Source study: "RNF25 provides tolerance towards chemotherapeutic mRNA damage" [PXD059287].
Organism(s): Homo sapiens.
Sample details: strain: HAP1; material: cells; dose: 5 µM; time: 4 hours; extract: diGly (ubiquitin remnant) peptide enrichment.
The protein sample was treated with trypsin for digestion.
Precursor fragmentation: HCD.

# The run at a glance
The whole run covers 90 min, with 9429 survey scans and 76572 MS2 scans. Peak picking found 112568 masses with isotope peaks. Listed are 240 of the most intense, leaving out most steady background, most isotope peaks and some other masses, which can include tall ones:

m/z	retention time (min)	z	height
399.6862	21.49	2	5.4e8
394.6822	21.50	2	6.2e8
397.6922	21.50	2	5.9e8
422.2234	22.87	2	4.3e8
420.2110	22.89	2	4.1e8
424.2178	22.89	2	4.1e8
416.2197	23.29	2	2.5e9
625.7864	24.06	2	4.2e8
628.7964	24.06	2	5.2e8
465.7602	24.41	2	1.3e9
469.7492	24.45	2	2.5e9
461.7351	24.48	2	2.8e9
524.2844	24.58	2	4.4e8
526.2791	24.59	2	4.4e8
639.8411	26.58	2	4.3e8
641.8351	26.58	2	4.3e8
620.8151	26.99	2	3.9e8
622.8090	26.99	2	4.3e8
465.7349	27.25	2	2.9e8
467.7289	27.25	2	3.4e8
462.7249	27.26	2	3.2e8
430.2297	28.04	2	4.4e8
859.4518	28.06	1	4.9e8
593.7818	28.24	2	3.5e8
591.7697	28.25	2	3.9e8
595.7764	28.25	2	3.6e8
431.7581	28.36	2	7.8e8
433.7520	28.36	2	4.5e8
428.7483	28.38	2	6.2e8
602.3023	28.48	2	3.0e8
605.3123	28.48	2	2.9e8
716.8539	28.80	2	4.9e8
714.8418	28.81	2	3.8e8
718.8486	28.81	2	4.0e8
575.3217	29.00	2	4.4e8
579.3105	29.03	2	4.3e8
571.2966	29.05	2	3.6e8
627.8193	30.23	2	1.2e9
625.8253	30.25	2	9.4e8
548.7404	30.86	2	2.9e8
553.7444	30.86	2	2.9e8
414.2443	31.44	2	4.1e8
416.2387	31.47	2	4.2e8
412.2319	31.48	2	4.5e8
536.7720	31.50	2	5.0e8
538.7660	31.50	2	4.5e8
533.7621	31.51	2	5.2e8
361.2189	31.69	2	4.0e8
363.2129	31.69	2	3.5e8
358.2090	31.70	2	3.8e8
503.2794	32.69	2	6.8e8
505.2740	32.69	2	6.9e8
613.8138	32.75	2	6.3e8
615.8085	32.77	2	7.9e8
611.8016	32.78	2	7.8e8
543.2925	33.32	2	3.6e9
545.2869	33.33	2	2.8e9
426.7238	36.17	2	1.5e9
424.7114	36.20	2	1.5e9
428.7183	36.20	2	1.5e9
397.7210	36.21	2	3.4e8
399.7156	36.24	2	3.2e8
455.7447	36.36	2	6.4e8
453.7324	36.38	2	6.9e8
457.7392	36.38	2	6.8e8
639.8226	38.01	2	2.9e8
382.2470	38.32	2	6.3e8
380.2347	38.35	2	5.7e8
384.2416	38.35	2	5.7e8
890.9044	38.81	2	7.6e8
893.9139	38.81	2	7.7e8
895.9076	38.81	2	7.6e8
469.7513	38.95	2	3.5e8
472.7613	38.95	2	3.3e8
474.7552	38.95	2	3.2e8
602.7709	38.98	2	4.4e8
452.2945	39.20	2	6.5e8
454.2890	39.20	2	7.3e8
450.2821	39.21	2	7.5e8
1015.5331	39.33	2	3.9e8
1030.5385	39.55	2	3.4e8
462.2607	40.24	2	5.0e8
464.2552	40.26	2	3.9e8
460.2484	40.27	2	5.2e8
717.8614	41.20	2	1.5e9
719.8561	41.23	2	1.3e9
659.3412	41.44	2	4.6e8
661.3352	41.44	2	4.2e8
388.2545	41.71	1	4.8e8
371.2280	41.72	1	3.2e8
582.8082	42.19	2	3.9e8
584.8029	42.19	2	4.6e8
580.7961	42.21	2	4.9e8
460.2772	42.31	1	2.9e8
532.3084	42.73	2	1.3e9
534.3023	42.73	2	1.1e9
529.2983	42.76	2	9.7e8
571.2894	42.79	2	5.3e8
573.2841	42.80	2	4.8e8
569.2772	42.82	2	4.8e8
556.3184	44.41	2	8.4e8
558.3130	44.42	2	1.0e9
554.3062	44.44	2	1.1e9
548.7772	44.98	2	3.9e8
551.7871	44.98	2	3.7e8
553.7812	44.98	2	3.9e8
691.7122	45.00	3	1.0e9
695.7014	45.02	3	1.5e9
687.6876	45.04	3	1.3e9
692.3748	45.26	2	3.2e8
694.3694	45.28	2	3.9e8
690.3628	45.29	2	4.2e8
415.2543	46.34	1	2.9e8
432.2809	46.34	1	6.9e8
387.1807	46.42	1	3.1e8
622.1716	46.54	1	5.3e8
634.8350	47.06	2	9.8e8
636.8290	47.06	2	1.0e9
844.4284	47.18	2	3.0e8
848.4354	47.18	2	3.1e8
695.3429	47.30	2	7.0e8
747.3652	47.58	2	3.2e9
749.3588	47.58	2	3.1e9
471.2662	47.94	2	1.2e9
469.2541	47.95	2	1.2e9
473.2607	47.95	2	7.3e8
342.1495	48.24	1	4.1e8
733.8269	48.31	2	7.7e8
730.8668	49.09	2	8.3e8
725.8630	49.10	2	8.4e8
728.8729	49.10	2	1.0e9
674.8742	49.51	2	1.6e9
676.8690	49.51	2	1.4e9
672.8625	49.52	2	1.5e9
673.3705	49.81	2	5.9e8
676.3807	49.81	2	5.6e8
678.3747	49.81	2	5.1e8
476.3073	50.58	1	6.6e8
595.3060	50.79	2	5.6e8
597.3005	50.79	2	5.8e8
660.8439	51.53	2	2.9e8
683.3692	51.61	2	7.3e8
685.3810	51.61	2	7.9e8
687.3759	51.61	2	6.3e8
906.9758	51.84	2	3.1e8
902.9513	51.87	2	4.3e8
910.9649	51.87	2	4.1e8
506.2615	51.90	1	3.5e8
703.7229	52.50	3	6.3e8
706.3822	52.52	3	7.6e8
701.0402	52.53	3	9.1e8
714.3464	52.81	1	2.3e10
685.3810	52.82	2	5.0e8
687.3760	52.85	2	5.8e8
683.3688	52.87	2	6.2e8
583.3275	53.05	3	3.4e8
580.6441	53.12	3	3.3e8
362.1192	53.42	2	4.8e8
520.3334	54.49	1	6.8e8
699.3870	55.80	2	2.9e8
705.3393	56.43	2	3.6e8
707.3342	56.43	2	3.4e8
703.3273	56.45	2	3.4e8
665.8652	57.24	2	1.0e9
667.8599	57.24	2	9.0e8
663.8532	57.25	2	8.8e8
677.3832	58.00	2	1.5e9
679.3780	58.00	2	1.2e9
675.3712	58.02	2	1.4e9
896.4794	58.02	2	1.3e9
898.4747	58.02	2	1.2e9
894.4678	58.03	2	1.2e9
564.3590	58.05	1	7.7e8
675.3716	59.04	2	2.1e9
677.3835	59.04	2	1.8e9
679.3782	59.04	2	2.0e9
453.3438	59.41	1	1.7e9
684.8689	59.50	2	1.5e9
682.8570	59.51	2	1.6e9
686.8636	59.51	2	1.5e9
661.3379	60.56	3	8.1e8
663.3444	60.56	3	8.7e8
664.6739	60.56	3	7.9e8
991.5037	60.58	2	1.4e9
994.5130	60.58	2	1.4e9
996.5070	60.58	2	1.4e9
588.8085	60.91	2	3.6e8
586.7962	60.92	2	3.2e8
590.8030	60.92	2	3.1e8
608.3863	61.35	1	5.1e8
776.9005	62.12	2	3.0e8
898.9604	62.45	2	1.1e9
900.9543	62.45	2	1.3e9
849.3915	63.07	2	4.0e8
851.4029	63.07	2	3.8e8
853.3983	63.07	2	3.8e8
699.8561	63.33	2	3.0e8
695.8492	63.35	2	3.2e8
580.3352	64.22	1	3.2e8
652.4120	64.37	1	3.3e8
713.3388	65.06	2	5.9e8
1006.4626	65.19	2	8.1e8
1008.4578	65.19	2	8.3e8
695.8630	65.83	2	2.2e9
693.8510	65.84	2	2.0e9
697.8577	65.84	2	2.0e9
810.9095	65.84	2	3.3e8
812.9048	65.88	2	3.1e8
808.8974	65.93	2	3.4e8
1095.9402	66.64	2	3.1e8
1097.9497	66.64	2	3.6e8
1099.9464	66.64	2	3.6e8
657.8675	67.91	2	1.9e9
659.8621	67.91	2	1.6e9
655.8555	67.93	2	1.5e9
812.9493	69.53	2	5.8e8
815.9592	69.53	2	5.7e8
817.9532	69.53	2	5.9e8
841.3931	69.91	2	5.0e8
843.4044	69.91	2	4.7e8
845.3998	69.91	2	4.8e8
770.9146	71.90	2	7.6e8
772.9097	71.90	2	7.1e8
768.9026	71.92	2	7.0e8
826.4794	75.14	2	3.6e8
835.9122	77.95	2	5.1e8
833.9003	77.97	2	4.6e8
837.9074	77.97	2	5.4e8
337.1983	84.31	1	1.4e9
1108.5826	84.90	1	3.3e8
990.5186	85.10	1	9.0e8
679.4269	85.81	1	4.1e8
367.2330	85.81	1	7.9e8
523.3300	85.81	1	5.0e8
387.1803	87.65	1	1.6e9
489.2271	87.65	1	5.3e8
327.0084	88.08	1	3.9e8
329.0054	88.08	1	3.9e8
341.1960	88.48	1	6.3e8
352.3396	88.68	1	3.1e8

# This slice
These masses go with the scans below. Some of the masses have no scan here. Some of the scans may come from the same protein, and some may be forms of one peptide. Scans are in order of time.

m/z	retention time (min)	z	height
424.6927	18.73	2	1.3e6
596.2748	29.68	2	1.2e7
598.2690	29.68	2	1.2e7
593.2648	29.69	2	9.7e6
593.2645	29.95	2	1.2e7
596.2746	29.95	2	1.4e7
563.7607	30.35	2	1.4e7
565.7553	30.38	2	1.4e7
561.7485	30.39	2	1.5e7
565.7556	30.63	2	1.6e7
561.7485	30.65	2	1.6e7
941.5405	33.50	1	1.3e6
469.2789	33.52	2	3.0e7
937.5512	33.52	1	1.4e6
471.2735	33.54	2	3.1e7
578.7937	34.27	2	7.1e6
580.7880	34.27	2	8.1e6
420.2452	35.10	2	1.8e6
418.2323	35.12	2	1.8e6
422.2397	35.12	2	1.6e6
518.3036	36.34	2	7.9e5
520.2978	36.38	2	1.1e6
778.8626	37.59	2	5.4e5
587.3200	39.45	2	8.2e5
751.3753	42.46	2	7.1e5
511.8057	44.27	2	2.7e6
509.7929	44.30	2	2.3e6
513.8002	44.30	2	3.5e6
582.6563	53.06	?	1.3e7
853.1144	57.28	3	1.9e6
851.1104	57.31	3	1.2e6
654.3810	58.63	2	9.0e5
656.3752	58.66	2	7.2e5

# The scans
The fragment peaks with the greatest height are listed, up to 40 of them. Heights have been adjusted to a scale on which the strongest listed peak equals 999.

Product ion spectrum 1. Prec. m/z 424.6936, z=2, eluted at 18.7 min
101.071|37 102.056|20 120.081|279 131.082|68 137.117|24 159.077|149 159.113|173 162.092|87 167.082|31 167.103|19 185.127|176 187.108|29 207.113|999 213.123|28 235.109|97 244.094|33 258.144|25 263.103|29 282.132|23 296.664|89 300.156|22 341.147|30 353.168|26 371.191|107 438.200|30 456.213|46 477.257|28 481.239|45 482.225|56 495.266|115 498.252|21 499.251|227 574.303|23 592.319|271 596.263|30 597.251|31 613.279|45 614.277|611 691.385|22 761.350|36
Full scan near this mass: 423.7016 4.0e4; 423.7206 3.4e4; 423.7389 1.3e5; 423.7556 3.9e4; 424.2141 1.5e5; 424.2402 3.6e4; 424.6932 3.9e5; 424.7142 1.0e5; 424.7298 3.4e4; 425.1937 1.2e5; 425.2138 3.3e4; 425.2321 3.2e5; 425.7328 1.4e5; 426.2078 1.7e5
Ion assignments: y1 +R[Label:13C(6)15N(4)] (185.127); y2 +D (300.156); y3 +A (371.191); y4 +Q (499.251); y5 +D (614.277); y6 +F (761.350); b2 +SF (235.109); y4-H2O (481.239); y4-NH3 (482.225); y5-H2O (596.263); y5-NH3 (597.251); a2 (207.113); DQ internal (244.094); FD internal (263.103); Imm-Q (101.071); Imm-F (120.081)
Potential peptides:
- SFDQADR[Label:13C(6)15N(4)], probability 99%
Protein: E3 ubiquitin-protein ligase HUWE1 (HUWE1, Q7Z6Z7)

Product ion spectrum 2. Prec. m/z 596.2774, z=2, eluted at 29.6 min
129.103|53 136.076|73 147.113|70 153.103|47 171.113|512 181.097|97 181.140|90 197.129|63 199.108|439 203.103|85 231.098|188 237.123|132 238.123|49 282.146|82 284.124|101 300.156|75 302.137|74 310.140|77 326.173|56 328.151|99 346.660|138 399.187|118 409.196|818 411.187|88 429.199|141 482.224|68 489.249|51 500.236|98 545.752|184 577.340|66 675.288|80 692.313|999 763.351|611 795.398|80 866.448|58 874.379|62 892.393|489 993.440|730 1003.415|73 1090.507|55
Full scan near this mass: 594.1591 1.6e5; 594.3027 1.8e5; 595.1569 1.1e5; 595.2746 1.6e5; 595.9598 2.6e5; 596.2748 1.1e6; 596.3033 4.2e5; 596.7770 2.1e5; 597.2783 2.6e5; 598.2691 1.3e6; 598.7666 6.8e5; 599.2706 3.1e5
Ion assignments: y1 +R[+6.0201] (181.140); y2 +C[+125.0477] (409.196); y5 +PAD (692.313); y5^2 (346.660); y6 +A (763.351); y7 +E (892.393); y8 +T (993.440); y9^2 +P (545.752); b2 +TP (199.108); b3 +T (300.156); b4 +E (429.199); b5 +A (500.236); y5-NH3 (675.288); y7-H2O (874.379); b2-H2O (181.097); b3-H2O (282.146); b4-H2O (411.187); b5-H2O (482.224); a2 (171.113); TE-CO internal (203.103); TE internal (231.098); PAD internal (284.124); TEA internal (302.137); PTE-H2O internal (310.140); PTE internal (328.151); PTEA internal (399.187)
Potential peptides:
- TPTEAPADC[+125.0477]R[+6.0201], probability 90%
Protein: E3 ubiquitin-protein ligase HUWE1 (HUWE1, Q7Z6Z7)

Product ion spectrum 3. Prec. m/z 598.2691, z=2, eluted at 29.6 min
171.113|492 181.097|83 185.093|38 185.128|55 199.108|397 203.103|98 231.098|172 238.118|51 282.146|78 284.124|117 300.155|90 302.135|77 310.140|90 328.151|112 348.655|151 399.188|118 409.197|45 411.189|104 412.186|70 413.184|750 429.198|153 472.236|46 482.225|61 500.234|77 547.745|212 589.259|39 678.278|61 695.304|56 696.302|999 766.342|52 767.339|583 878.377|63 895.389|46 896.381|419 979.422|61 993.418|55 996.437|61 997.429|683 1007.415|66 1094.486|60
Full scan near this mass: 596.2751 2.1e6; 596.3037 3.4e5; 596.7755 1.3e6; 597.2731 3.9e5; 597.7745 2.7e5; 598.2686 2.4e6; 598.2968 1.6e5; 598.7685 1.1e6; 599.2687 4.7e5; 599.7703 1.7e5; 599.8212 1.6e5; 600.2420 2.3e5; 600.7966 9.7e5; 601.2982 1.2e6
Compared with scan 2, the neutral mass is about 3.98 Da heavier. Shared peaks include that scan's b2, b3, b4 and b5. Shifted by that mass, divided by the ion's charge: that scan's y1 to 185.128, y2 to 413.184, y5 to 696.302, y5^2 to 348.655, y6 to 767.339.
Ion assignments: y1 +R[+10.0083] (185.128); y2 +C[+125.0477] (413.184); y5 +PAD (696.302); y5^2 (348.655); y6 +A (767.339); y7 +E (896.381); y8 +T (997.429); y9 +P (1094.486); y9^2 (547.745); b2 +TP (199.108); b3 +T (300.155); b4 +E (429.198); b5 +A (500.234); y7-H2O (878.377); y8-H2O (979.422); b2-H2O (181.097); b3-H2O (282.146); b4-H2O (411.189); b5-H2O (482.225); a2 (171.113); precursor-H2O^2 (589.259); TE-CO internal (203.103); TE internal (231.098); PAD internal (284.124); TEA internal (302.135); PTE-H2O internal (310.140); PTE internal (328.151); PTEA internal (399.188)
Potential peptides:
- TPTEAPADC[+125.0477]R[+10.0083], probability 90%
Protein: E3 ubiquitin-protein ligase HUWE1 (HUWE1, Q7Z6Z7)

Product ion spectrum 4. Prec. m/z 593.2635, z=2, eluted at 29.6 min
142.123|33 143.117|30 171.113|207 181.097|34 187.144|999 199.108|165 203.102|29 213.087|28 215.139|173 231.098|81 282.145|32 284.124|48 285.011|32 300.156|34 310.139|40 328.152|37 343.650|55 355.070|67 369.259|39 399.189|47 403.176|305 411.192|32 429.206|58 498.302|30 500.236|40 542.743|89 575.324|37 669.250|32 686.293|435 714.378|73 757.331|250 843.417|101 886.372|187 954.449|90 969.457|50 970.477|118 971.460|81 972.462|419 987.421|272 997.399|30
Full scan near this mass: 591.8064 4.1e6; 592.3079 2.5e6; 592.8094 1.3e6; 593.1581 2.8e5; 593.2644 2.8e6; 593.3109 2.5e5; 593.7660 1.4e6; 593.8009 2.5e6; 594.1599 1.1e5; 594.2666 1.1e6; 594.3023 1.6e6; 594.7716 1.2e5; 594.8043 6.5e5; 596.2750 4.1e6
Compared with scan 2, this peptide measures about 6.03 Da lighter. Recurring here: that scan's b2, b3 and b5. Moved by the same mass, divided by the ion's charge: that scan's y2 to 403.176, y5 to 686.293, y5^2 to 343.650, y6 to 757.331, y7 to 886.372.
Ion assignments: y2 +C[+125.0477]R (403.176); y5 +PAD (686.293); y5^2 (343.650); y6 +A (757.331); y7 +E (886.372); y8 +T (987.421); y9^2 +P (542.743); b2 +TP (199.108); b3 +T (300.156); b5 +EA (500.236); b2-H2O (181.097); b3-H2O (282.145); b4-H2O (411.192); a2 (171.113); TE-CO internal (203.102); TE-H2O internal (213.087); TE internal (231.098); PAD internal (284.124); PTE-H2O internal (310.139); PTE internal (328.152); PTEA internal (399.189)
Potential peptides:
- TPTEAPADC[+125.0477]R, probability 90%
Protein: E3 ubiquitin-protein ligase HUWE1 (HUWE1, Q7Z6Z7)

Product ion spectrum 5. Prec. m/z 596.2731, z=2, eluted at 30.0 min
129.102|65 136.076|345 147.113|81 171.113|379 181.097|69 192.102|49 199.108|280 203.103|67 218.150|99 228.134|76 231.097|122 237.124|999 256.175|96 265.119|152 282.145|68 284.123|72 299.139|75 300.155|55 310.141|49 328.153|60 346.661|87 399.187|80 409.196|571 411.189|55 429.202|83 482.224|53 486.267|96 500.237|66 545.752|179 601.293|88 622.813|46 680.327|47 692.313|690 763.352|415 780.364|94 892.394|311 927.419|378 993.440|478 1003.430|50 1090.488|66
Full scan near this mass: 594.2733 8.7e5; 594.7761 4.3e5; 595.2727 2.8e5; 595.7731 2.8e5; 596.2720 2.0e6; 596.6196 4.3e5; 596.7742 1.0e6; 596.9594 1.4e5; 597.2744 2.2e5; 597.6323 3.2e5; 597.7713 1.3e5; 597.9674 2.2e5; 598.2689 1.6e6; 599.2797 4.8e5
The same precursor as scan 2 and at about the same time. Shared peaks include scan 2's b5, y2, y5, y5^2, y6, y7, y8 and y9^2.
Ion assignments: y2 +C[+125.0477]R[+6.0201] (409.196); y5 +PAD (692.313); y5^2 (346.661); y6 +A (763.352); y7 +E (892.394); y8 +T (993.440); y9 +P (1090.488); y9^2 (545.752); b2 +TP (199.108); b3 +T (300.155); b4 +E (429.202); b5 +A (500.237); b2-H2O (181.097); b3-H2O (282.145); b4-H2O (411.189); b5-H2O (482.224); a2 (171.113); TE-CO internal (203.103); TE internal (231.097); PAD internal (284.123); PTE-H2O internal (310.141); PTE internal (328.153); PTEA internal (399.187)
Potential peptides:
- TPTEAPADC[+125.0477]R[+6.0201], probability 90%
Protein: E3 ubiquitin-protein ligase HUWE1 (HUWE1, Q7Z6Z7)

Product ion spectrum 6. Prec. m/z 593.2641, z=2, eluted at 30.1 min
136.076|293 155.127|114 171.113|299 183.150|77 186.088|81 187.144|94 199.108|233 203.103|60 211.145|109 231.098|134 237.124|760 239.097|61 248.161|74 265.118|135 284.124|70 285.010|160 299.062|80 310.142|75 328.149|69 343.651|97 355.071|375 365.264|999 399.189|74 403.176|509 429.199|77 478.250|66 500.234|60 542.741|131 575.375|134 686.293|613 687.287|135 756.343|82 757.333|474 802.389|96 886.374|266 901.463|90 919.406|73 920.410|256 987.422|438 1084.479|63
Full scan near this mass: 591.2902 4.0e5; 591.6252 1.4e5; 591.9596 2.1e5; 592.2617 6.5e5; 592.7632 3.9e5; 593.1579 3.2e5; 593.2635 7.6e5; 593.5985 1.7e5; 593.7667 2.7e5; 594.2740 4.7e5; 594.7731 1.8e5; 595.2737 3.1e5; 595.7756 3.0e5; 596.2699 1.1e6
The same precursor as scan 4 and at about the same time. Shared peaks include scan 4's b5, y2, y5, y5^2, y6, y7, y8 and y9^2.
Ion assignments: y2 +C[+125.0477]R (403.176); y5 +PAD (686.293); y5^2 (343.651); y6 +A (757.333); y7 +E (886.374); y8 +T (987.422); y9 +P (1084.479); y9^2 (542.741); b2 +TP (199.108); b4 +TE (429.199); b5 +A (500.234); a2 (171.113); TE-CO internal (203.103); TE internal (231.098); PAD internal (284.124); PTE-H2O internal (310.142); PTE internal (328.149); PTEA internal (399.189)
Potential peptides:
- TPTEAPADC[+125.0477]R, probability 90%
Protein: E3 ubiquitin-protein ligase HUWE1 (HUWE1, Q7Z6Z7)

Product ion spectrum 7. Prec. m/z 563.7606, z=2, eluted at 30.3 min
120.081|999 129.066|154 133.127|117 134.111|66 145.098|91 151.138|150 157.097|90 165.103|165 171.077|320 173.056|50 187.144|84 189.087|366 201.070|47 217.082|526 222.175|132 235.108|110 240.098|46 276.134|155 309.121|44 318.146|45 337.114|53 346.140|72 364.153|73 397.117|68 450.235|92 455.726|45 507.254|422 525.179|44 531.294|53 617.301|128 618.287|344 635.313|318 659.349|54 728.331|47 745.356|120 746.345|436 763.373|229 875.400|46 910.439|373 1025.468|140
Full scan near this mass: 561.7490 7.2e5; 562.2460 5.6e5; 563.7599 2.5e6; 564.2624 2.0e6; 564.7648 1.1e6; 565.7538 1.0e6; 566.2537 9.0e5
Ion assignments: y1 +K[+4.0251] (151.138); y2 +A (222.175); y3 +C[+125.0477] (450.235); y4 +G (507.254); y5 +Q (635.313); y6 +Q (763.373); y7 +F (910.439); y7^2 (455.726); y8 +D (1025.468); b2 +TD (217.082); b3 +F (364.153); y1-H2O (133.127); y1-NH3 (134.111); y5-NH3 (618.287); y6-NH3 (746.345); b3-H2O (346.140); a2 (189.087); FQ internal (276.134); Imm-F (120.081)
Potential peptides:
- TDFQQGC[+125.0477]AK[+4.0251], probability 90%
Protein: Persulfide dioxygenase ETHE1, mitochondrial (ETHE1, O95571)

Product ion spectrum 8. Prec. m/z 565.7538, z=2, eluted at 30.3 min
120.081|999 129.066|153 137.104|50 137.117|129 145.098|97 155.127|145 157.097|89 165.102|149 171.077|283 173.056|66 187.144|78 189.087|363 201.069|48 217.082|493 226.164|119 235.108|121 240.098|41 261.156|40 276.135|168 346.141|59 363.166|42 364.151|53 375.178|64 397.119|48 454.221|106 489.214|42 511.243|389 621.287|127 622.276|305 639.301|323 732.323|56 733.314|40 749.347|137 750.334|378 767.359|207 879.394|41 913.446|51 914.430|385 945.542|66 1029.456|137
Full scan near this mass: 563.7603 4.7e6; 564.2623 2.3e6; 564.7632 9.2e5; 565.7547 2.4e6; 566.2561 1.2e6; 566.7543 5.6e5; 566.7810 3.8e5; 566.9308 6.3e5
Against scan 7, this peptide measures about 3.99 Da heavier. Shared peaks include that scan's b2 and b3. Moved by the same mass: that scan's y1 to 155.127, y2 to 226.164, y3 to 454.221, y4 to 511.243, y5 to 639.301.
Ion assignments: y1 +K[+8.0142] (155.127); y2 +A (226.164); y3 +C[+125.0477] (454.221); y4 +G (511.243); y5 +Q (639.301); y6 +Q (767.359); y7 +F (914.430); y8 +D (1029.456); b2 +TD (217.082); b3 +F (364.151); y1-H2O (137.117); y5-NH3 (622.276); y6-NH3 (750.334); b3-H2O (346.141); a2 (189.087); FQ internal (276.135); Imm-F (120.081)
Potential peptides:
- TDFQQGC[+125.0477]AK[+8.0142], probability 90%
Protein: Persulfide dioxygenase ETHE1, mitochondrial (ETHE1, O95571)

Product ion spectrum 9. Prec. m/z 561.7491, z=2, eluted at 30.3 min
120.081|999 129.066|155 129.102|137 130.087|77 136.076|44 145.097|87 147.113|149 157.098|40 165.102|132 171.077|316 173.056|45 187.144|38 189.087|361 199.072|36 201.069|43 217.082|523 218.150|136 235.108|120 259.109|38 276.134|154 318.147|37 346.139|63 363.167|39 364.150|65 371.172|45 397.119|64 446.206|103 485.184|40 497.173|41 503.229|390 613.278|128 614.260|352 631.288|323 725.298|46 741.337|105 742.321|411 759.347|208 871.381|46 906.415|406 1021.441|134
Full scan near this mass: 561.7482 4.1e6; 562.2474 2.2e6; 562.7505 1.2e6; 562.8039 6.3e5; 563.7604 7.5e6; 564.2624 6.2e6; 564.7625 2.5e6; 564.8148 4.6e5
Against scan 7, the neutral mass is about 4.02 Da lighter. The peaks in common include that scan's b2 and b3. Moved by the same mass: that scan's y1 to 147.113, y2 to 218.150, y3 to 446.206, y4 to 503.229, y5 to 631.288.
Ion assignments: y1 +K (147.113); y2 +A (218.150); y3 +C[+125.0477] (446.206); y4 +G (503.229); y5 +Q (631.288); y6 +Q (759.347); y7 +F (906.415); y8 +D (1021.441); b2 +TD (217.082); b3 +F (364.150); y1-H2O (129.102); y1-NH3 (130.087); y5-NH3 (614.260); y6-NH3 (742.321); b2-H2O (199.072); b3-H2O (346.139); a2 (189.087); FQ internal (276.134); QGC[+125.0477]A internal (485.184); Imm-F (120.081)
Potential peptides:
- TDFQQGC[+125.0477]AK, probability 90%
Protein: Persulfide dioxygenase ETHE1, mitochondrial (ETHE1, O95571)

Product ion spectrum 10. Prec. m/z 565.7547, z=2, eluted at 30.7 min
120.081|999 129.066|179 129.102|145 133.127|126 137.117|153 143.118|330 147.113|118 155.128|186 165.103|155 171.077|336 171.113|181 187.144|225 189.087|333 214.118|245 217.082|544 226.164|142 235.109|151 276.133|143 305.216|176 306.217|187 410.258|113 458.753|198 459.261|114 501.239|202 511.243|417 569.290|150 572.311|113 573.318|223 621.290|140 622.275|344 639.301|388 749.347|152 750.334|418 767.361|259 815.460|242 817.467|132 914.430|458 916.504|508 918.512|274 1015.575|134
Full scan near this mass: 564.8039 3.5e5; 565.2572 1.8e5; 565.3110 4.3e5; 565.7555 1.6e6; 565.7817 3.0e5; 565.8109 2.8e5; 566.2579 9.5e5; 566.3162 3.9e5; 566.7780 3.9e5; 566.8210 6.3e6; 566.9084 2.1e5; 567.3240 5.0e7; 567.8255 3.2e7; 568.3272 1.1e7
The same precursor as scan 8 and at about the same time. Shared peaks include that scan's b2, y1, y2, y4, y5, y6 and y7.
Ion assignments: y1 +K[+8.0142] (155.128); y2 +A (226.164); y4 +GC[+125.0477] (511.243); y5 +Q (639.301); y6 +Q (767.361); y7 +F (914.430); b2 +TD (217.082); y1-H2O (137.117); y5-NH3 (622.275); y6-NH3 (750.334); a2 (189.087); FQ internal (276.133); Imm-F (120.081)
Potential peptides:
- TDFQQGC[+125.0477]AK[+8.0142], probability 90%
Protein: Persulfide dioxygenase ETHE1, mitochondrial (ETHE1, O95571)

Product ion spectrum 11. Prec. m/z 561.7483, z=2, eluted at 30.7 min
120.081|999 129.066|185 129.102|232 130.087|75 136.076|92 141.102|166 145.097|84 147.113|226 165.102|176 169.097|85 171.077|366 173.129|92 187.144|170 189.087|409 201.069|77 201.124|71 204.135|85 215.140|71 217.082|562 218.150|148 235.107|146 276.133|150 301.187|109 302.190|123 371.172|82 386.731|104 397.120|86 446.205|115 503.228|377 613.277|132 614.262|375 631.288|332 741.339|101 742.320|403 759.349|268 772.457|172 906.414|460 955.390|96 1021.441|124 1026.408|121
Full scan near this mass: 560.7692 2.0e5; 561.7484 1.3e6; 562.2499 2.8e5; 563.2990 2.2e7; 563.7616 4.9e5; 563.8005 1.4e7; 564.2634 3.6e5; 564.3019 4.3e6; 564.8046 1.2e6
Same precursor as scan 9 and at about the same time. Shared peaks include that scan's y1, y2, y3, y4, y5, y6, y7 and y8.
Ion assignments: y1 +K (147.113); y2 +A (218.150); y3 +C[+125.0477] (446.205); y4 +G (503.228); y5 +Q (631.288); y6 +Q (759.349); y7 +F (906.414); y8 +D (1021.441); b2 +TD (217.082); y1-H2O (129.102); y1-NH3 (130.087); y2-NH3 (201.124); y5-NH3 (614.262); y6-NH3 (742.320); a2 (189.087); FQ internal (276.133); Imm-F (120.081)
Potential peptides:
- TDFQQGC[+125.0477]AK, probability 90%
Protein: Persulfide dioxygenase ETHE1, mitochondrial (ETHE1, O95571)

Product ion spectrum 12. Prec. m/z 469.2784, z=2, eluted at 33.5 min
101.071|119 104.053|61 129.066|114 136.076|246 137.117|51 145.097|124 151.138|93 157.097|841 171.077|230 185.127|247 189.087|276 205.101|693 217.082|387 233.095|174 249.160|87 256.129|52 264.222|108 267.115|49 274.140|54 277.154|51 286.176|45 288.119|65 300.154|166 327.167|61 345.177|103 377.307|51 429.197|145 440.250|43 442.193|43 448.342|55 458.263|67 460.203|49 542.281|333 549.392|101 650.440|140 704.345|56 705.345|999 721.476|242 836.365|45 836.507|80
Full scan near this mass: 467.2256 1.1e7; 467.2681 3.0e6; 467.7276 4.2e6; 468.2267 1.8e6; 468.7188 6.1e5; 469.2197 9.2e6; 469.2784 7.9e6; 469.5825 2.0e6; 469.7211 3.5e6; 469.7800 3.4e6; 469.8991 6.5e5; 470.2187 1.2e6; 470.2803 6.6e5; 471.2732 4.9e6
Ion assignments: y1 +K[Label:2H(4)] (151.138); y2 +I (264.222); y3 +I (377.307); y4 +A (448.342); y5 +T (549.392); y6 +T (650.440); y7 +A (721.476); y8 +D (836.507); b2 +TD (217.082); b3 +A (288.119); a2 (189.087); ATT-H2O internal (256.129); ATT internal (274.140); TAI internal (286.176); ATTA internal (345.177)
Potential peptides:
- TDATTAIIK[Label:2H(4)], probability 99%
Protein: E3 ubiquitin-protein ligase HUWE1 (HUWE1, Q7Z6Z7)

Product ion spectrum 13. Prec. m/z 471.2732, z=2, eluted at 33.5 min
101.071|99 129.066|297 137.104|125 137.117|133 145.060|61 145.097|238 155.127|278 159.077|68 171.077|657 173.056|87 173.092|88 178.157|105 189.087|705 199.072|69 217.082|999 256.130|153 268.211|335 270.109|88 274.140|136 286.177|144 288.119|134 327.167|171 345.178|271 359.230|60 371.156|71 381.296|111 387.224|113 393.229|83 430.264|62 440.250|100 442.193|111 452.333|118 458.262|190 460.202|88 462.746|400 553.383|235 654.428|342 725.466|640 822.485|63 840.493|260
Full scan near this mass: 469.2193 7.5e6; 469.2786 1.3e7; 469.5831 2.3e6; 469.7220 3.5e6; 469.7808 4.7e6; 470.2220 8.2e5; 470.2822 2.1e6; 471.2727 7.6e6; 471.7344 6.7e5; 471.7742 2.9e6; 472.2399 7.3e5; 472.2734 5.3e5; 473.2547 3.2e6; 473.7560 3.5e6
Relative to scan 12, this peptide measures about 3.99 Da heavier. Shared peaks include that scan's b2 and b3. Shifted by that mass: scan 12's y1 to 155.127, y2 to 268.211, y3 to 381.296, y4 to 452.333, y5 to 553.383.
Ion assignments: y1 +K[Label:13C(6)15N(2)] (155.127); y2 +I (268.211); y3 +I (381.296); y4 +A (452.333); y5 +T (553.383); y6 +T (654.428); y7 +A (725.466); y8 +D (840.493); b2 +TD (217.082); b3 +A (288.119); y1-H2O (137.117); y8-H2O (822.485); b2-H2O (199.072); b3-H2O (270.109); b4-H2O (371.156); a2 (189.087); AT-CO internal (145.097); AT internal (173.092); ATT-H2O internal (256.130); ATT internal (274.140); TAI internal (286.177); ATTA internal (345.178); TTAI internal (387.224)
Potential peptides:
- TDATTAIIK[Label:13C(6)15N(2)], probability 99%
Protein: E3 ubiquitin-protein ligase HUWE1 (HUWE1, Q7Z6Z7)

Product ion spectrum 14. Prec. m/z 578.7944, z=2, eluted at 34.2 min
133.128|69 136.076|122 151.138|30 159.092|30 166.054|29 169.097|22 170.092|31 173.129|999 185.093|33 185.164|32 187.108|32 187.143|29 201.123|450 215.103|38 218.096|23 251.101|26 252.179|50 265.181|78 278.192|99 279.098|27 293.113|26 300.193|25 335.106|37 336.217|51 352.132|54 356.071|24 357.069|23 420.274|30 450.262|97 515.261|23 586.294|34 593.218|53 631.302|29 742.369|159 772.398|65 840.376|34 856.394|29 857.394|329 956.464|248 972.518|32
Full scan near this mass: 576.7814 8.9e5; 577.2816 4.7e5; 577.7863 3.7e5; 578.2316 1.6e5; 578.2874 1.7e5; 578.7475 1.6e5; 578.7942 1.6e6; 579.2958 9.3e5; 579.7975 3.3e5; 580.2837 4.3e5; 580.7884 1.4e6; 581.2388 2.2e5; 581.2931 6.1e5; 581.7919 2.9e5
Ion assignments: y1 +K[Label:2H(4)] (151.138); y2 +N (265.181); y3 +A (336.217); y4 +N (450.262); y6 +YE (742.369); y7 +D (857.394); y8 +V (956.464); b2 +SL (201.123); b3 +V (300.193); y1-H2O (133.128); y7-NH3 (840.376); a2 (173.129); VD-CO internal (187.108); VD internal (215.103); DY-CO internal (251.101); DY internal (279.098); YE internal (293.113); Imm-Y (136.076)
Potential peptides:
- SLVDYENANK[Label:2H(4)], probability 99%
Protein: Sorting nexin-6 (SNX6, Q9UNH7)

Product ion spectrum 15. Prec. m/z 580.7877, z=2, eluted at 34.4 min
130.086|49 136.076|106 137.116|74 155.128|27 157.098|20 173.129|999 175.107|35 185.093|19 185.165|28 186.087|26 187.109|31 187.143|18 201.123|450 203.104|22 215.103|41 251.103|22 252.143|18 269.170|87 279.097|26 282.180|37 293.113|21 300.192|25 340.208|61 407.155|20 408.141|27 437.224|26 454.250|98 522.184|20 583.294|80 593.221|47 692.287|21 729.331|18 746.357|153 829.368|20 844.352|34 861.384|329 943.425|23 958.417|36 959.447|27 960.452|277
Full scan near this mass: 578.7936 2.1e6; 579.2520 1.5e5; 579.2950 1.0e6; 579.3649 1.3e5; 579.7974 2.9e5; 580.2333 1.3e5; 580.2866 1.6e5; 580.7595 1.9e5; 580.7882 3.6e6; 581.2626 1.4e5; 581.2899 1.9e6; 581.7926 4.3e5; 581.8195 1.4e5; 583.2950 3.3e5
Compared with scan 14, this peptide measures about 3.99 Da heavier. Shared peaks include scan 14's b2 and b3. Moved by the same mass: scan 14's y1 to 155.128, y2 to 269.170, y3 to 340.208, y4 to 454.250, y6 to 746.357.
Ion assignments: y1 +K[Label:13C(6)15N(2)] (155.128); y2 +N (269.170); y3 +A (340.208); y4 +N (454.250); y5 +E (583.294); y6 +Y (746.357); y7 +D (861.384); y8 +V (960.452); b2 +SL (201.123); b3 +V (300.192); y1-H2O (137.116); y2-NH3 (252.143); y4-NH3 (437.224); y6-NH3 (729.331); y7-NH3 (844.352); y8-NH3 (943.425); b3-H2O (282.180); a2 (173.129); NA internal (186.087); VD-CO internal (187.109); VD internal (215.103); DY-CO internal (251.103); DY internal (279.097); YE internal (293.113); YEN internal (407.155); DYE internal (408.141); DYEN internal (522.184); Imm-Y (136.076)
Potential peptides:
- SLVDYENANK[Label:13C(6)15N(2)], probability 99%
Protein: Sorting nexin-6 (SNX6, Q9UNH7)

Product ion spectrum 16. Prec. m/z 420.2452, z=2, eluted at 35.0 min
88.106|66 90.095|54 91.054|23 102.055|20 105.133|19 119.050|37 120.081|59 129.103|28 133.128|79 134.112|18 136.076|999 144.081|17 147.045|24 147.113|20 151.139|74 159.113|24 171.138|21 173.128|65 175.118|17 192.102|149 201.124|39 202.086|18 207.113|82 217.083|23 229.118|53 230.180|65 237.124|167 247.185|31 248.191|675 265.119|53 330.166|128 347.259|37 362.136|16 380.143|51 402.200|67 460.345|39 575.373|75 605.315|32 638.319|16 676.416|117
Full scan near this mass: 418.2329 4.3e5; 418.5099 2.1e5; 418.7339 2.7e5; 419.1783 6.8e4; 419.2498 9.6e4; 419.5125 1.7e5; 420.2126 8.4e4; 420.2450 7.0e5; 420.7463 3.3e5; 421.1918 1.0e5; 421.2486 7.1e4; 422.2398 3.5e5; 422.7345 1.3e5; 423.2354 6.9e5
Ion assignments: y1 +K[Label:2H(4)] (151.139); y2 +P (248.191); y3 +V (347.259); y4 +L (460.345); y5 +D (575.373); y6 +T (676.416); b2 +YT (265.119); b3 +D (380.143); y1-H2O (133.128); y1-NH3 (134.112); y2-H2O (230.180); b3-H2O (362.136); a2 (237.124); DL-CO internal (201.124); TD internal (217.083); DL internal (229.118); TDL internal (330.166); Imm-Y (136.076)
Potential peptides:
- YTDLVPK[Label:2H(4)], probability 99%
Protein: SNW domain-containing protein 1 (SNW1, Q13573)

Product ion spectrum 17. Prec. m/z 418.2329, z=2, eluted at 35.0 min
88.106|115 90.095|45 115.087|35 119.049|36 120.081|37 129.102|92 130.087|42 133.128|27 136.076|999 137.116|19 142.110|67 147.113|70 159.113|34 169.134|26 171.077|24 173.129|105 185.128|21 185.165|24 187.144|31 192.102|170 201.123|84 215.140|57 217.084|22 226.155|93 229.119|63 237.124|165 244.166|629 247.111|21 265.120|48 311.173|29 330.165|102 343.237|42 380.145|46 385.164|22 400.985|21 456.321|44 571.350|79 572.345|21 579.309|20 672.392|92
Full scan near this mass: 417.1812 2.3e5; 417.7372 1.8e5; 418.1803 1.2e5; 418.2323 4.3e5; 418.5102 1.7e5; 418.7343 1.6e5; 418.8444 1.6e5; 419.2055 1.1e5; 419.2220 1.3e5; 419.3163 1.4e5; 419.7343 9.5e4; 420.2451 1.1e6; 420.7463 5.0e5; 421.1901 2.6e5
Relative to scan 16, the neutral mass is about 4.02 Da lighter. The peaks in common include that scan's b2 and b3. Moved by the same mass: that scan's y1 to 147.113, y2 to 244.166, y3 to 343.237, y4 to 456.321, y5 to 571.350.
Ion assignments: y1 +K (147.113); y2 +P (244.166); y3 +V (343.237); y4 +L (456.321); y5 +D (571.350); y6 +T (672.392); b2 +YT (265.120); b3 +D (380.145); y1-H2O (129.102); y1-NH3 (130.087); y2-H2O (226.155); b2-H2O (247.111); a2 (237.124); DL-CO internal (201.123); TD internal (217.084); DL internal (229.119); TDL internal (330.165); Imm-Y (136.076)
Potential peptides:
- YTDLVPK, probability 99%
Protein: SNW domain-containing protein 1 (SNW1, Q13573)

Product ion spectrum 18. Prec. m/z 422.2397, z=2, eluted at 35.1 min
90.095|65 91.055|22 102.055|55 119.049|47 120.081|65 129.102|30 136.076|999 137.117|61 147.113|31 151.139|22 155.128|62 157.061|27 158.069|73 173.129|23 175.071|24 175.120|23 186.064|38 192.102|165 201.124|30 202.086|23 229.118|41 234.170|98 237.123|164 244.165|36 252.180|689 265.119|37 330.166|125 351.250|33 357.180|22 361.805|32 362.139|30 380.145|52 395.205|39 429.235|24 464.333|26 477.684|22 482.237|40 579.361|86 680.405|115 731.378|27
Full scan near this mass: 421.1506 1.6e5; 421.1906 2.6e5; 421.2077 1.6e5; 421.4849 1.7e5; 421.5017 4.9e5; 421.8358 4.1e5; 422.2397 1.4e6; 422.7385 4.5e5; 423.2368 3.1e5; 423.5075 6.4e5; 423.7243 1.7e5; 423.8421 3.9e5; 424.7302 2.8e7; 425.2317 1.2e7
Against scan 17, this peptide measures about 8.01 Da heavier. The peaks in common include scan 17's b2 and b3. Moved by the same mass: scan 17's y1 to 155.128, y2 to 252.180, y3 to 351.250, y4 to 464.333, y5 to 579.361.
Ion assignments: y1 +K[Label:13C(6)15N(2)] (155.128); y2 +P (252.180); y3 +V (351.250); y4 +L (464.333); y5 +D (579.361); y6 +T (680.405); b2 +YT (265.119); b3 +D (380.145); y1-H2O (137.117); y2-H2O (234.170); b3-H2O (362.139); a2 (237.123); DL-CO internal (201.124); DL internal (229.118); TDL internal (330.166); TDLV internal (429.235); Imm-Y (136.076)
Potential peptides:
- YTDLVPK[Label:13C(6)15N(2)], probability 99%
Protein: SNW domain-containing protein 1 (SNW1, Q13573)

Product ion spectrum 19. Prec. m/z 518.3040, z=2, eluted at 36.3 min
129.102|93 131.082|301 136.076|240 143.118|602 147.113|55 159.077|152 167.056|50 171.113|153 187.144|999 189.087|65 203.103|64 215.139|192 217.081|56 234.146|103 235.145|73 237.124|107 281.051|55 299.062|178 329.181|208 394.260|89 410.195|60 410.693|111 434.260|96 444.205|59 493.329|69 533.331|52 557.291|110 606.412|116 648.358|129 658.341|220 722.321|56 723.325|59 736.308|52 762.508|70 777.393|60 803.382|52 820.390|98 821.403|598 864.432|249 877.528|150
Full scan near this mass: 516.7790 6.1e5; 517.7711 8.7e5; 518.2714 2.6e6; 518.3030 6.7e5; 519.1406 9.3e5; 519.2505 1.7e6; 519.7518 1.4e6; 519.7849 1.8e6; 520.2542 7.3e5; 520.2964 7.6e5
Ion assignments: y4 (394.260); y5 +V (493.329); y6 +I (606.412); y8 +GV (762.508); y9 +D (877.528); b2 +SA (159.077); a2 (131.082)
Potential peptides:
- SADGVIVSGVK[Label:2H(4)], probability 85%
Protein: Sorting nexin-6 (SNX6, Q9UNH7)

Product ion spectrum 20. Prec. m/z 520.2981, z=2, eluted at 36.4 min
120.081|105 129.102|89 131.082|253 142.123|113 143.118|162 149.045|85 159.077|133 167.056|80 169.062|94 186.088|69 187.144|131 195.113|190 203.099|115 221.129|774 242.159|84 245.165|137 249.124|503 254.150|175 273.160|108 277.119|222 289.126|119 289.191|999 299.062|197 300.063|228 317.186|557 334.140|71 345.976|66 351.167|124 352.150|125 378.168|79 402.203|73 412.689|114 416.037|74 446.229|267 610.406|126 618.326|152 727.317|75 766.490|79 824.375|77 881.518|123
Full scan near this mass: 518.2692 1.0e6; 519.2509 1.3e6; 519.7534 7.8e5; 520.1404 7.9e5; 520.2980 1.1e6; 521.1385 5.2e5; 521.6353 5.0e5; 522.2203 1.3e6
Against scan 19, this peptide measures about 3.99 Da heavier. Shared peaks include scan 19's b2. Moved by the same mass: scan 19's y6 to 610.406, y8 to 766.490, y9 to 881.518.
Ion assignments: y6 (610.406); y8 +GV (766.490); y9 +D (881.518); b2 +SA (159.077); a2 (131.082)
Potential peptides:
- SADGVIVSGVK[Label:13C(6)15N(2)], probability 60%
Protein: Sorting nexin-6 (SNX6, Q9UNH7), if the peptide is right

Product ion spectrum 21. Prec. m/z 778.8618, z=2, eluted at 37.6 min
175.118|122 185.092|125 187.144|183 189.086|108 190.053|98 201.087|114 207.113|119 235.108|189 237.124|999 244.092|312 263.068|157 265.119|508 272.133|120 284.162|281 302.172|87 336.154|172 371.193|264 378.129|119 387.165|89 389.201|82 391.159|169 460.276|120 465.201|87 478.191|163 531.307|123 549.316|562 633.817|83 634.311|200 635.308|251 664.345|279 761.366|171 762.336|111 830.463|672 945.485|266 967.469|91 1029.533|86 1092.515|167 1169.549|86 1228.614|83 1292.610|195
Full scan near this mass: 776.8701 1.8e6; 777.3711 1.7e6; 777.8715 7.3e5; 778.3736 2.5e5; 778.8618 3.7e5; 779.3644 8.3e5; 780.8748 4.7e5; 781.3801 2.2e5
Ion assignments: y4 (460.276); y5 +A (531.307); y8 +PTT (830.463); y9 +D (945.485); y10 +M[Oxidation] (1092.515); y12 +AE (1292.610); b2 +TY (265.119); b3 +A (336.154); b4 +E (465.201); a2 (237.124); AE internal (201.087); YA-CO internal (207.113); YA internal (235.108); M[Oxidation]D internal (263.068); PTTA internal (371.193)
Potential peptides:
- TYAEM[Oxidation]DPTTAALEK, probability 99%
Protein: Histone acetyltransferase KAT8 (KAT8, Q9H7Z6)

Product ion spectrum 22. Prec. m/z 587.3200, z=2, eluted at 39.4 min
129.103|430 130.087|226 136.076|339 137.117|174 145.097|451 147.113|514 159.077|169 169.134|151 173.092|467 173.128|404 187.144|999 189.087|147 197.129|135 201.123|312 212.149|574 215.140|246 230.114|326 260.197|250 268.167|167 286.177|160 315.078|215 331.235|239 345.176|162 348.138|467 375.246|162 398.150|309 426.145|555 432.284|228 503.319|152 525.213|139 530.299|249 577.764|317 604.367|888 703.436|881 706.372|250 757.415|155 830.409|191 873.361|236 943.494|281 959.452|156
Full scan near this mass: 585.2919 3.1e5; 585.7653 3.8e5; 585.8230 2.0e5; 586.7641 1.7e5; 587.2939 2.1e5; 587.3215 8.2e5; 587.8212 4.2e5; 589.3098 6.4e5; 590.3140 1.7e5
Ion assignments: y1 +K (147.113); y2 +L (260.197); y3 +A (331.235); y4 +T (432.284); y5 +A (503.319); y6 +T (604.367); y7 +V (703.436); y1-H2O (129.103); y1-NH3 (130.087); TAL-H2O internal (268.167); TAL internal (286.177); TATA internal (345.176)
Potential peptides:
- C[+125.0477]K[+114.0429]VTATALK, probability 90%
Protein: Pre-rRNA-processing protein TSR2 homolog (TSR2, Q969E8)

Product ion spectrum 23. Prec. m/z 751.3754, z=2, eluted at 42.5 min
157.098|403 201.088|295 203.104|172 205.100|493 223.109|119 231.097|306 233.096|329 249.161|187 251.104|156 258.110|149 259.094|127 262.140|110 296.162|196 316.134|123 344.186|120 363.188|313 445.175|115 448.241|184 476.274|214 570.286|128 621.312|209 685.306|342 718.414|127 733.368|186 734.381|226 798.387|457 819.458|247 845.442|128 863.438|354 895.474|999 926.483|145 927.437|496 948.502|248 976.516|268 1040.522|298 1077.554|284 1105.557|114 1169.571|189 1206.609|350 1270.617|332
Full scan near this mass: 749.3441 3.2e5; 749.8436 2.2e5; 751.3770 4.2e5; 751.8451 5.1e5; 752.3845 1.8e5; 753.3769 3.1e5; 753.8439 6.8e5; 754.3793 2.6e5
Ion assignments: y2 +DK (262.140); y3 +T (363.188); y4 +I (476.274); y5 +K[GG] (718.414); y6 +T (819.458); y7 +E (948.502); y8 +E (1077.554); y9 +E (1206.609); b3 +[Gln->pyro-Glu]-QLA (296.162); b9^2 (570.286)
Potential peptides:
- [Gln->pyro-Glu]-QLAEEETK[GG]ITDK, probability 99%
Protein: E3 ubiquitin-protein ligase HUWE1 (HUWE1, Q7Z6Z7)

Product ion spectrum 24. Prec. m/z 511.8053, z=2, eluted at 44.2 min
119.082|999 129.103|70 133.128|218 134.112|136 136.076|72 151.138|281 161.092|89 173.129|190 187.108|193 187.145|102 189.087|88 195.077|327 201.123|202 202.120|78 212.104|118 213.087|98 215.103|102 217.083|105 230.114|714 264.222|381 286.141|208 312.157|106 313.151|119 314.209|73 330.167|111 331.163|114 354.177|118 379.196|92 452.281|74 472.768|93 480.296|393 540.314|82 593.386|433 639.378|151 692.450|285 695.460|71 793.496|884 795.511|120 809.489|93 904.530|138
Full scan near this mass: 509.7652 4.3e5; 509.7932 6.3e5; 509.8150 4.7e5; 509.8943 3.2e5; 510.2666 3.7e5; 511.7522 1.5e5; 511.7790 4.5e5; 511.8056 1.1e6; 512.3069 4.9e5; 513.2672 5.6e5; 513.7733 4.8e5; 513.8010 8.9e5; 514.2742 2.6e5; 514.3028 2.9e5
Ion assignments: y1 +K[Label:2H(4)] (151.138); y2 +L (264.222); y4 +SE (480.296); y5 +L (593.386); y6 +V (692.450); y7 +T (793.496); b2 +TQ (230.114); b3 +T (331.163); y1-H2O (133.128); y1-NH3 (134.112); y8-NH3 (904.530); y8-H2O^2 (452.281); b2-H2O (212.104); b2-NH3 (213.087); b3-H2O (313.151); a2 (202.120); TV-CO internal (173.129); SE-CO internal (189.087); TV internal (201.123); SE internal (217.083); LSE-H2O internal (312.157); TVL internal (314.209); LSE internal (330.167)
Potential peptides:
- TQTVLSELK[Label:2H(4)], probability 99%
Protein: Sarcolemmal membrane-associated protein (SLMAP, Q14BN4)

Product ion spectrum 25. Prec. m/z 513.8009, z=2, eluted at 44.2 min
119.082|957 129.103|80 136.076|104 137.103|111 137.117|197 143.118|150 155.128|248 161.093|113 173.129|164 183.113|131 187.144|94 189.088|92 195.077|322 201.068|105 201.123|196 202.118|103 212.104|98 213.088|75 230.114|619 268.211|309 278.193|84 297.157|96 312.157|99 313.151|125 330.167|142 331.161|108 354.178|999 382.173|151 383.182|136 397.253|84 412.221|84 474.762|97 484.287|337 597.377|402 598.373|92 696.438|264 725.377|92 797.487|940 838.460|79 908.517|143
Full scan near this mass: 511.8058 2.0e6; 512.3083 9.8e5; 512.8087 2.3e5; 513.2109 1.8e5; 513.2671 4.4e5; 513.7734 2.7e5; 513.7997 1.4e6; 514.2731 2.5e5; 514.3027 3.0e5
Relative to scan 24, the neutral mass is about 3.99 Da heavier. Shared peaks include that scan's b2 and b3. Moved by the same mass: that scan's y1 to 155.128, y2 to 268.211, y4 to 484.287, y6 to 696.438, y7 to 797.487.
Ion assignments: y1 +K[Label:13C(6)15N(2)] (155.128); y2 +L (268.211); y3 +E (397.253); y4 +S (484.287); y6 +VL (696.438); y7 +T (797.487); b2 +TQ (230.114); b3 +T (331.161); y1-H2O (137.117); y8-NH3 (908.517); b2-H2O (212.104); b2-NH3 (213.088); b3-H2O (313.151); b4-H2O (412.221); a2 (202.118); TV-CO internal (173.129); TV-H2O internal (183.113); TV internal (201.123); LSE-H2O internal (312.157); LSE internal (330.167)
Potential peptides:
- TQTVLSELK[Label:13C(6)15N(2)], probability 99%
Protein: Sarcolemmal membrane-associated protein (SLMAP, Q14BN4)

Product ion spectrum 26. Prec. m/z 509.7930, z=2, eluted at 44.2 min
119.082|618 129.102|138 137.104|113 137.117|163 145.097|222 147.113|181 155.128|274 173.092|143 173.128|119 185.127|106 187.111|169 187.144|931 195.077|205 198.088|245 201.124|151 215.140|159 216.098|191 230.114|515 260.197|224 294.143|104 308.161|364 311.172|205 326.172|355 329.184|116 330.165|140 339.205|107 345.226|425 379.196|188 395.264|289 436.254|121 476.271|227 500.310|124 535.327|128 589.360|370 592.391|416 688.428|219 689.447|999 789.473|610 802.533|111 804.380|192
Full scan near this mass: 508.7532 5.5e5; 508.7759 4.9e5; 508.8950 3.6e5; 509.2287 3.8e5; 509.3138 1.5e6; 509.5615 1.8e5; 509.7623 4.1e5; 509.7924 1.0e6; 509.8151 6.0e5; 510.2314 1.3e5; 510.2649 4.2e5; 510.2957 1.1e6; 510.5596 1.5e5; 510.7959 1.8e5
Compared with scan 24, this peptide measures about 4.02 Da lighter. Shared peaks include scan 24's b2. Moved by the same mass: scan 24's y1 to 147.113, y2 to 260.197, y4 to 476.271, y5 to 589.360, y6 to 688.428.
Ion assignments: y1 +K (147.113); y2 +L (260.197); y4 +SE (476.271); y5 +L (589.360); y6 +V (688.428); y7 +T (789.473); b2 +TQ (230.114); y1-H2O (129.102); QTV-H2O internal (311.172); QTV internal (329.184); LSE internal (330.165)
Potential peptides:
- TQTVLSELK, probability 99%
Protein: Sarcolemmal membrane-associated protein (SLMAP, Q14BN4)

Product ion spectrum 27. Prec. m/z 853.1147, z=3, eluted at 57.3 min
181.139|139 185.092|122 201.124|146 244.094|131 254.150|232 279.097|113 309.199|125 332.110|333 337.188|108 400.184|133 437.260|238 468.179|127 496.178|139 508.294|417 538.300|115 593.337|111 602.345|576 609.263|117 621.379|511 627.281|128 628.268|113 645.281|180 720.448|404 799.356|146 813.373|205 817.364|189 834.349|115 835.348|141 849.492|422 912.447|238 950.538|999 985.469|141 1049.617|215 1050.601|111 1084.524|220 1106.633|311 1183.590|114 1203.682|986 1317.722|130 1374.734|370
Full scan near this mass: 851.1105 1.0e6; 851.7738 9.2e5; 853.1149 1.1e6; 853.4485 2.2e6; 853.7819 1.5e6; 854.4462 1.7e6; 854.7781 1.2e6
Ion assignments: y1 +R[Label:13C(6)] (181.139); y2 +Q (309.199); y3 +Q (437.260); y4 +A (508.294); y5 +L (621.379); y6 +V (720.448); y7 +E (849.492); y8 +T (950.538); y9 +V (1049.617); y10 +G (1106.633); y11 +P (1203.682); y11^2 (602.345); y12 +N (1317.722); y13 +G (1374.734); b9 (817.364); b11 +PA (985.469); b12 +V (1084.524); b13 +V (1183.590); y11-H2O^2 (593.337); b9-H2O (799.356); PS internal (185.092); VT internal (201.124); PGV internal (254.150); PSTN internal (400.184); PAVVGN internal (538.300)
Potential peptides:
- TAPSTNSSAPAVVGNPGVTEVLAQQR[Label:13C(6)], probability 99%
Protein: a variant or close relative of E3 ubiquitin-protein ligase HUWE1 (HUWE1, Q7Z6Z7)

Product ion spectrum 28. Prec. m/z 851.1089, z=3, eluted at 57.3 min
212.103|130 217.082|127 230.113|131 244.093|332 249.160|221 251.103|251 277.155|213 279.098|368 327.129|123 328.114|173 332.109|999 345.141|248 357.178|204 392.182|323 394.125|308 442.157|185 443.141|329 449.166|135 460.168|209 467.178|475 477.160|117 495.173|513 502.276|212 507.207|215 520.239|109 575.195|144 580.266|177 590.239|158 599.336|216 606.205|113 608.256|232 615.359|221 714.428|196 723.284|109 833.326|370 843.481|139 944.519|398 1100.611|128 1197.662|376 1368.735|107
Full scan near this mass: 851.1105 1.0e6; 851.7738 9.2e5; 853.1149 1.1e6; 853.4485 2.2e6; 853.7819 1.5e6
Against scan 27, the neutral mass is about 6.02 Da lighter. Shifted by that mass: that scan's y4 to 502.276, y5 to 615.359, y6 to 714.428, y8 to 944.519, y10 to 1100.611.
Ion assignments: y4 (502.276); y5 +L (615.359); y6 +V (714.428); y8 +TE (944.519); y10 +GV (1100.611); y11 +P (1197.662); y11^2 (599.336); y13 +GN (1368.735); b4 (357.178)
Potential peptides:
- TAPSTNSSAPAVVGNPGVTEVLAQQR, probability 90%
Protein: a variant or close relative of E3 ubiquitin-protein ligase HUWE1 (HUWE1, Q7Z6Z7)

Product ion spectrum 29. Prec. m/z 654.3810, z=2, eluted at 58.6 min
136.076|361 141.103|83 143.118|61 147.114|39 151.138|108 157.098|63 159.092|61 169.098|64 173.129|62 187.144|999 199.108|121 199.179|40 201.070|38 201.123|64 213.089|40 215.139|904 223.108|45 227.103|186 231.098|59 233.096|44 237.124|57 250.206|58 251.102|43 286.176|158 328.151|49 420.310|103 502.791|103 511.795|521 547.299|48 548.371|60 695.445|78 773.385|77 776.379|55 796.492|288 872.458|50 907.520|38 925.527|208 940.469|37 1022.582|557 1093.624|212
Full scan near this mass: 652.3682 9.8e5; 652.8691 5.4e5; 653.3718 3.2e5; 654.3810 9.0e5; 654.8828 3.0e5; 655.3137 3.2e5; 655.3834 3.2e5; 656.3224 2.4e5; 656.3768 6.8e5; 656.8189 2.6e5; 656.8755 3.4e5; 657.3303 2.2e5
Ion assignments: y1 +K[Label:2H(4)] (151.138); y2 +V (250.206); y4 +GL (420.310); y5 +Q (548.371); y6 +F (695.445); y7 +T (796.492); y8 +E (925.527); y9 +P (1022.582); y9^2 (511.795); y10 +A (1093.624); b2 +TL (215.139); b3 +A (286.176); y8-H2O (907.520); y9-H2O^2 (502.791); a2 (187.144); AP-CO internal (141.103); AP internal (169.098); PE-CO internal (199.108); ET-H2O internal (213.089); PE internal (227.103); ET internal (231.098); PET internal (328.151)
Potential peptides:
- TLAPETFQGLVK[Label:2H(4)], probability 99%
Protein: Reticulon-4 receptor-like 1 (RTN4RL1, Q86UN2)

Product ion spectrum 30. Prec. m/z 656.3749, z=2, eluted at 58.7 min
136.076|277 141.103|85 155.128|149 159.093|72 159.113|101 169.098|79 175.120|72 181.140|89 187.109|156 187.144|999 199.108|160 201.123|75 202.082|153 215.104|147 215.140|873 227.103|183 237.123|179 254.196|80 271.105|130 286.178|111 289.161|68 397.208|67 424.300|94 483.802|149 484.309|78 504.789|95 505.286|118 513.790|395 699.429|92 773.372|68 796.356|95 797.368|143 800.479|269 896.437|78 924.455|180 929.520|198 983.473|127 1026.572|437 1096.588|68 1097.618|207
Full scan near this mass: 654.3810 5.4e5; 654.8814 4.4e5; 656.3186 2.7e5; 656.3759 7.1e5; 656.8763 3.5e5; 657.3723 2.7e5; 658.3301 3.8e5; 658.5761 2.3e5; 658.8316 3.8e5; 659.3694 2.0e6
Relative to scan 29, this peptide measures about 3.99 Da heavier. Recurring here: scan 29's b2 and b3. Shifted by that mass: that scan's y1 to 155.128, y2 to 254.196, y4 to 424.300, y6 to 699.429, y7 to 800.479.
Ion assignments: y1 +K[Label:13C(6)15N(2)] (155.128); y2 +V (254.196); y4 +GL (424.300); y6 +FQ (699.429); y7 +T (800.479); y8 +E (929.520); y9 +P (1026.572); y9^2 (513.790); y10 +A (1097.618); b2 +TL (215.140); b3 +A (286.178); y9-H2O^2 (504.789); a2 (187.144); AP-CO internal (141.103); AP internal (169.098); PE-CO internal (199.108); PE internal (227.103); y9-H2O^2 M+1 (505.286)
Potential peptides:
- TLAPETFQGLVK[Label:13C(6)15N(2)], probability 99%
Protein: Reticulon-4 receptor-like 1 (RTN4RL1, Q86UN2)

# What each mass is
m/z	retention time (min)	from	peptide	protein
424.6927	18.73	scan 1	SFDQADR[Label:13C(6)15N(4)]	HUWE1
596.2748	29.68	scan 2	TPTEAPADC[+125.0477]R[+6.0201]	HUWE1
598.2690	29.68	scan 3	TPTEAPADC[+125.0477]R[+10.0083]	HUWE1
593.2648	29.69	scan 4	TPTEAPADC[+125.0477]R	HUWE1
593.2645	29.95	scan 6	TPTEAPADC[+125.0477]R	HUWE1
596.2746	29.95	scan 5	TPTEAPADC[+125.0477]R[+6.0201]	HUWE1
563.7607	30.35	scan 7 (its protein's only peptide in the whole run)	TDFQQGC[+125.0477]AK[+4.0251]	ETHE1 (rests on one peptide)
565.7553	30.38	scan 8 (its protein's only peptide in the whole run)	TDFQQGC[+125.0477]AK[+8.0142]	ETHE1 (rests on one peptide)
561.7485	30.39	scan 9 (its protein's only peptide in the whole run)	TDFQQGC[+125.0477]AK	ETHE1 (rests on one peptide)
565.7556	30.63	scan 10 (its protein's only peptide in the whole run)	TDFQQGC[+125.0477]AK[+8.0142]	ETHE1 (rests on one peptide)
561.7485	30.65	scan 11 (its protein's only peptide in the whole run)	TDFQQGC[+125.0477]AK	ETHE1 (rests on one peptide)
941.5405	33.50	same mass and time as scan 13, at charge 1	TDATTAIIK[Label:13C(6)15N(2)]	HUWE1
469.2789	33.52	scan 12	TDATTAIIK[Label:2H(4)]	HUWE1
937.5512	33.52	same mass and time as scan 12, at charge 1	TDATTAIIK[Label:2H(4)]	HUWE1
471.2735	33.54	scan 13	TDATTAIIK[Label:13C(6)15N(2)]	HUWE1
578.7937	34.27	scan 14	SLVDYENANK[Label:2H(4)]	SNX6
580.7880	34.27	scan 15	SLVDYENANK[Label:13C(6)15N(2)]	SNX6
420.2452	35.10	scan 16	YTDLVPK[Label:2H(4)]	SNW1
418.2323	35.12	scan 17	YTDLVPK	SNW1
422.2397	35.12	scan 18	YTDLVPK[Label:13C(6)15N(2)]	SNW1
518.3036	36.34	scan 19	SADGVIVSGVK[Label:2H(4)]	SNX6
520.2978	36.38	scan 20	SADGVIVSGVK[Label:13C(6)15N(2)] (uncertain)	SNX6, if the peptide is right
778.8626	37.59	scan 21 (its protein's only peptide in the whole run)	TYAEM[Oxidation]DPTTAALEK	KAT8 (rests on one peptide)
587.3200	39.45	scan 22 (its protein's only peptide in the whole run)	C[+125.0477]K[+114.0429]VTATALK	TSR2 (rests on one peptide)
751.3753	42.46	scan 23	[Gln->pyro-Glu]-QLAEEETK[GG]ITDK	HUWE1
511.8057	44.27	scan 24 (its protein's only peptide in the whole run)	TQTVLSELK[Label:2H(4)]	SLMAP (rests on one peptide)
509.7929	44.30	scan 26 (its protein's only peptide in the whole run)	TQTVLSELK	SLMAP (rests on one peptide)
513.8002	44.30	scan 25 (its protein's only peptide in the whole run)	TQTVLSELK[Label:13C(6)15N(2)]	SLMAP (rests on one peptide)
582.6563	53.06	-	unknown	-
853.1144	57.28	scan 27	TAPSTNSSAPAVVGNPGVTEVLAQQR[Label:13C(6)]	a variant or close relative of HUWE1
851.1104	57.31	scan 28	TAPSTNSSAPAVVGNPGVTEVLAQQR	a variant or close relative of HUWE1
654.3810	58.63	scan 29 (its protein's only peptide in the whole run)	TLAPETFQGLVK[Label:2H(4)]	RTN4RL1 (rests on one peptide)
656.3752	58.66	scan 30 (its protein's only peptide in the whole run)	TLAPETFQGLVK[Label:13C(6)15N(2)]	RTN4RL1 (rests on one peptide)

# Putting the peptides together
- Scans 1, 2, 3, 4, 5, 6, 12, 13, 23, 27 and 28: 5 peptides of E3 ubiquitin-protein ligase HUWE1 (HUWE1, Q7Z6Z7) or of its close relatives.
- Scans 14, 15 and 19: 2 peptides of Sorting nexin-6 (SNX6, Q9UNH7). These scans cover residues 194-204 and 316-325 of its 406 residues. Scan 20 may belong here too.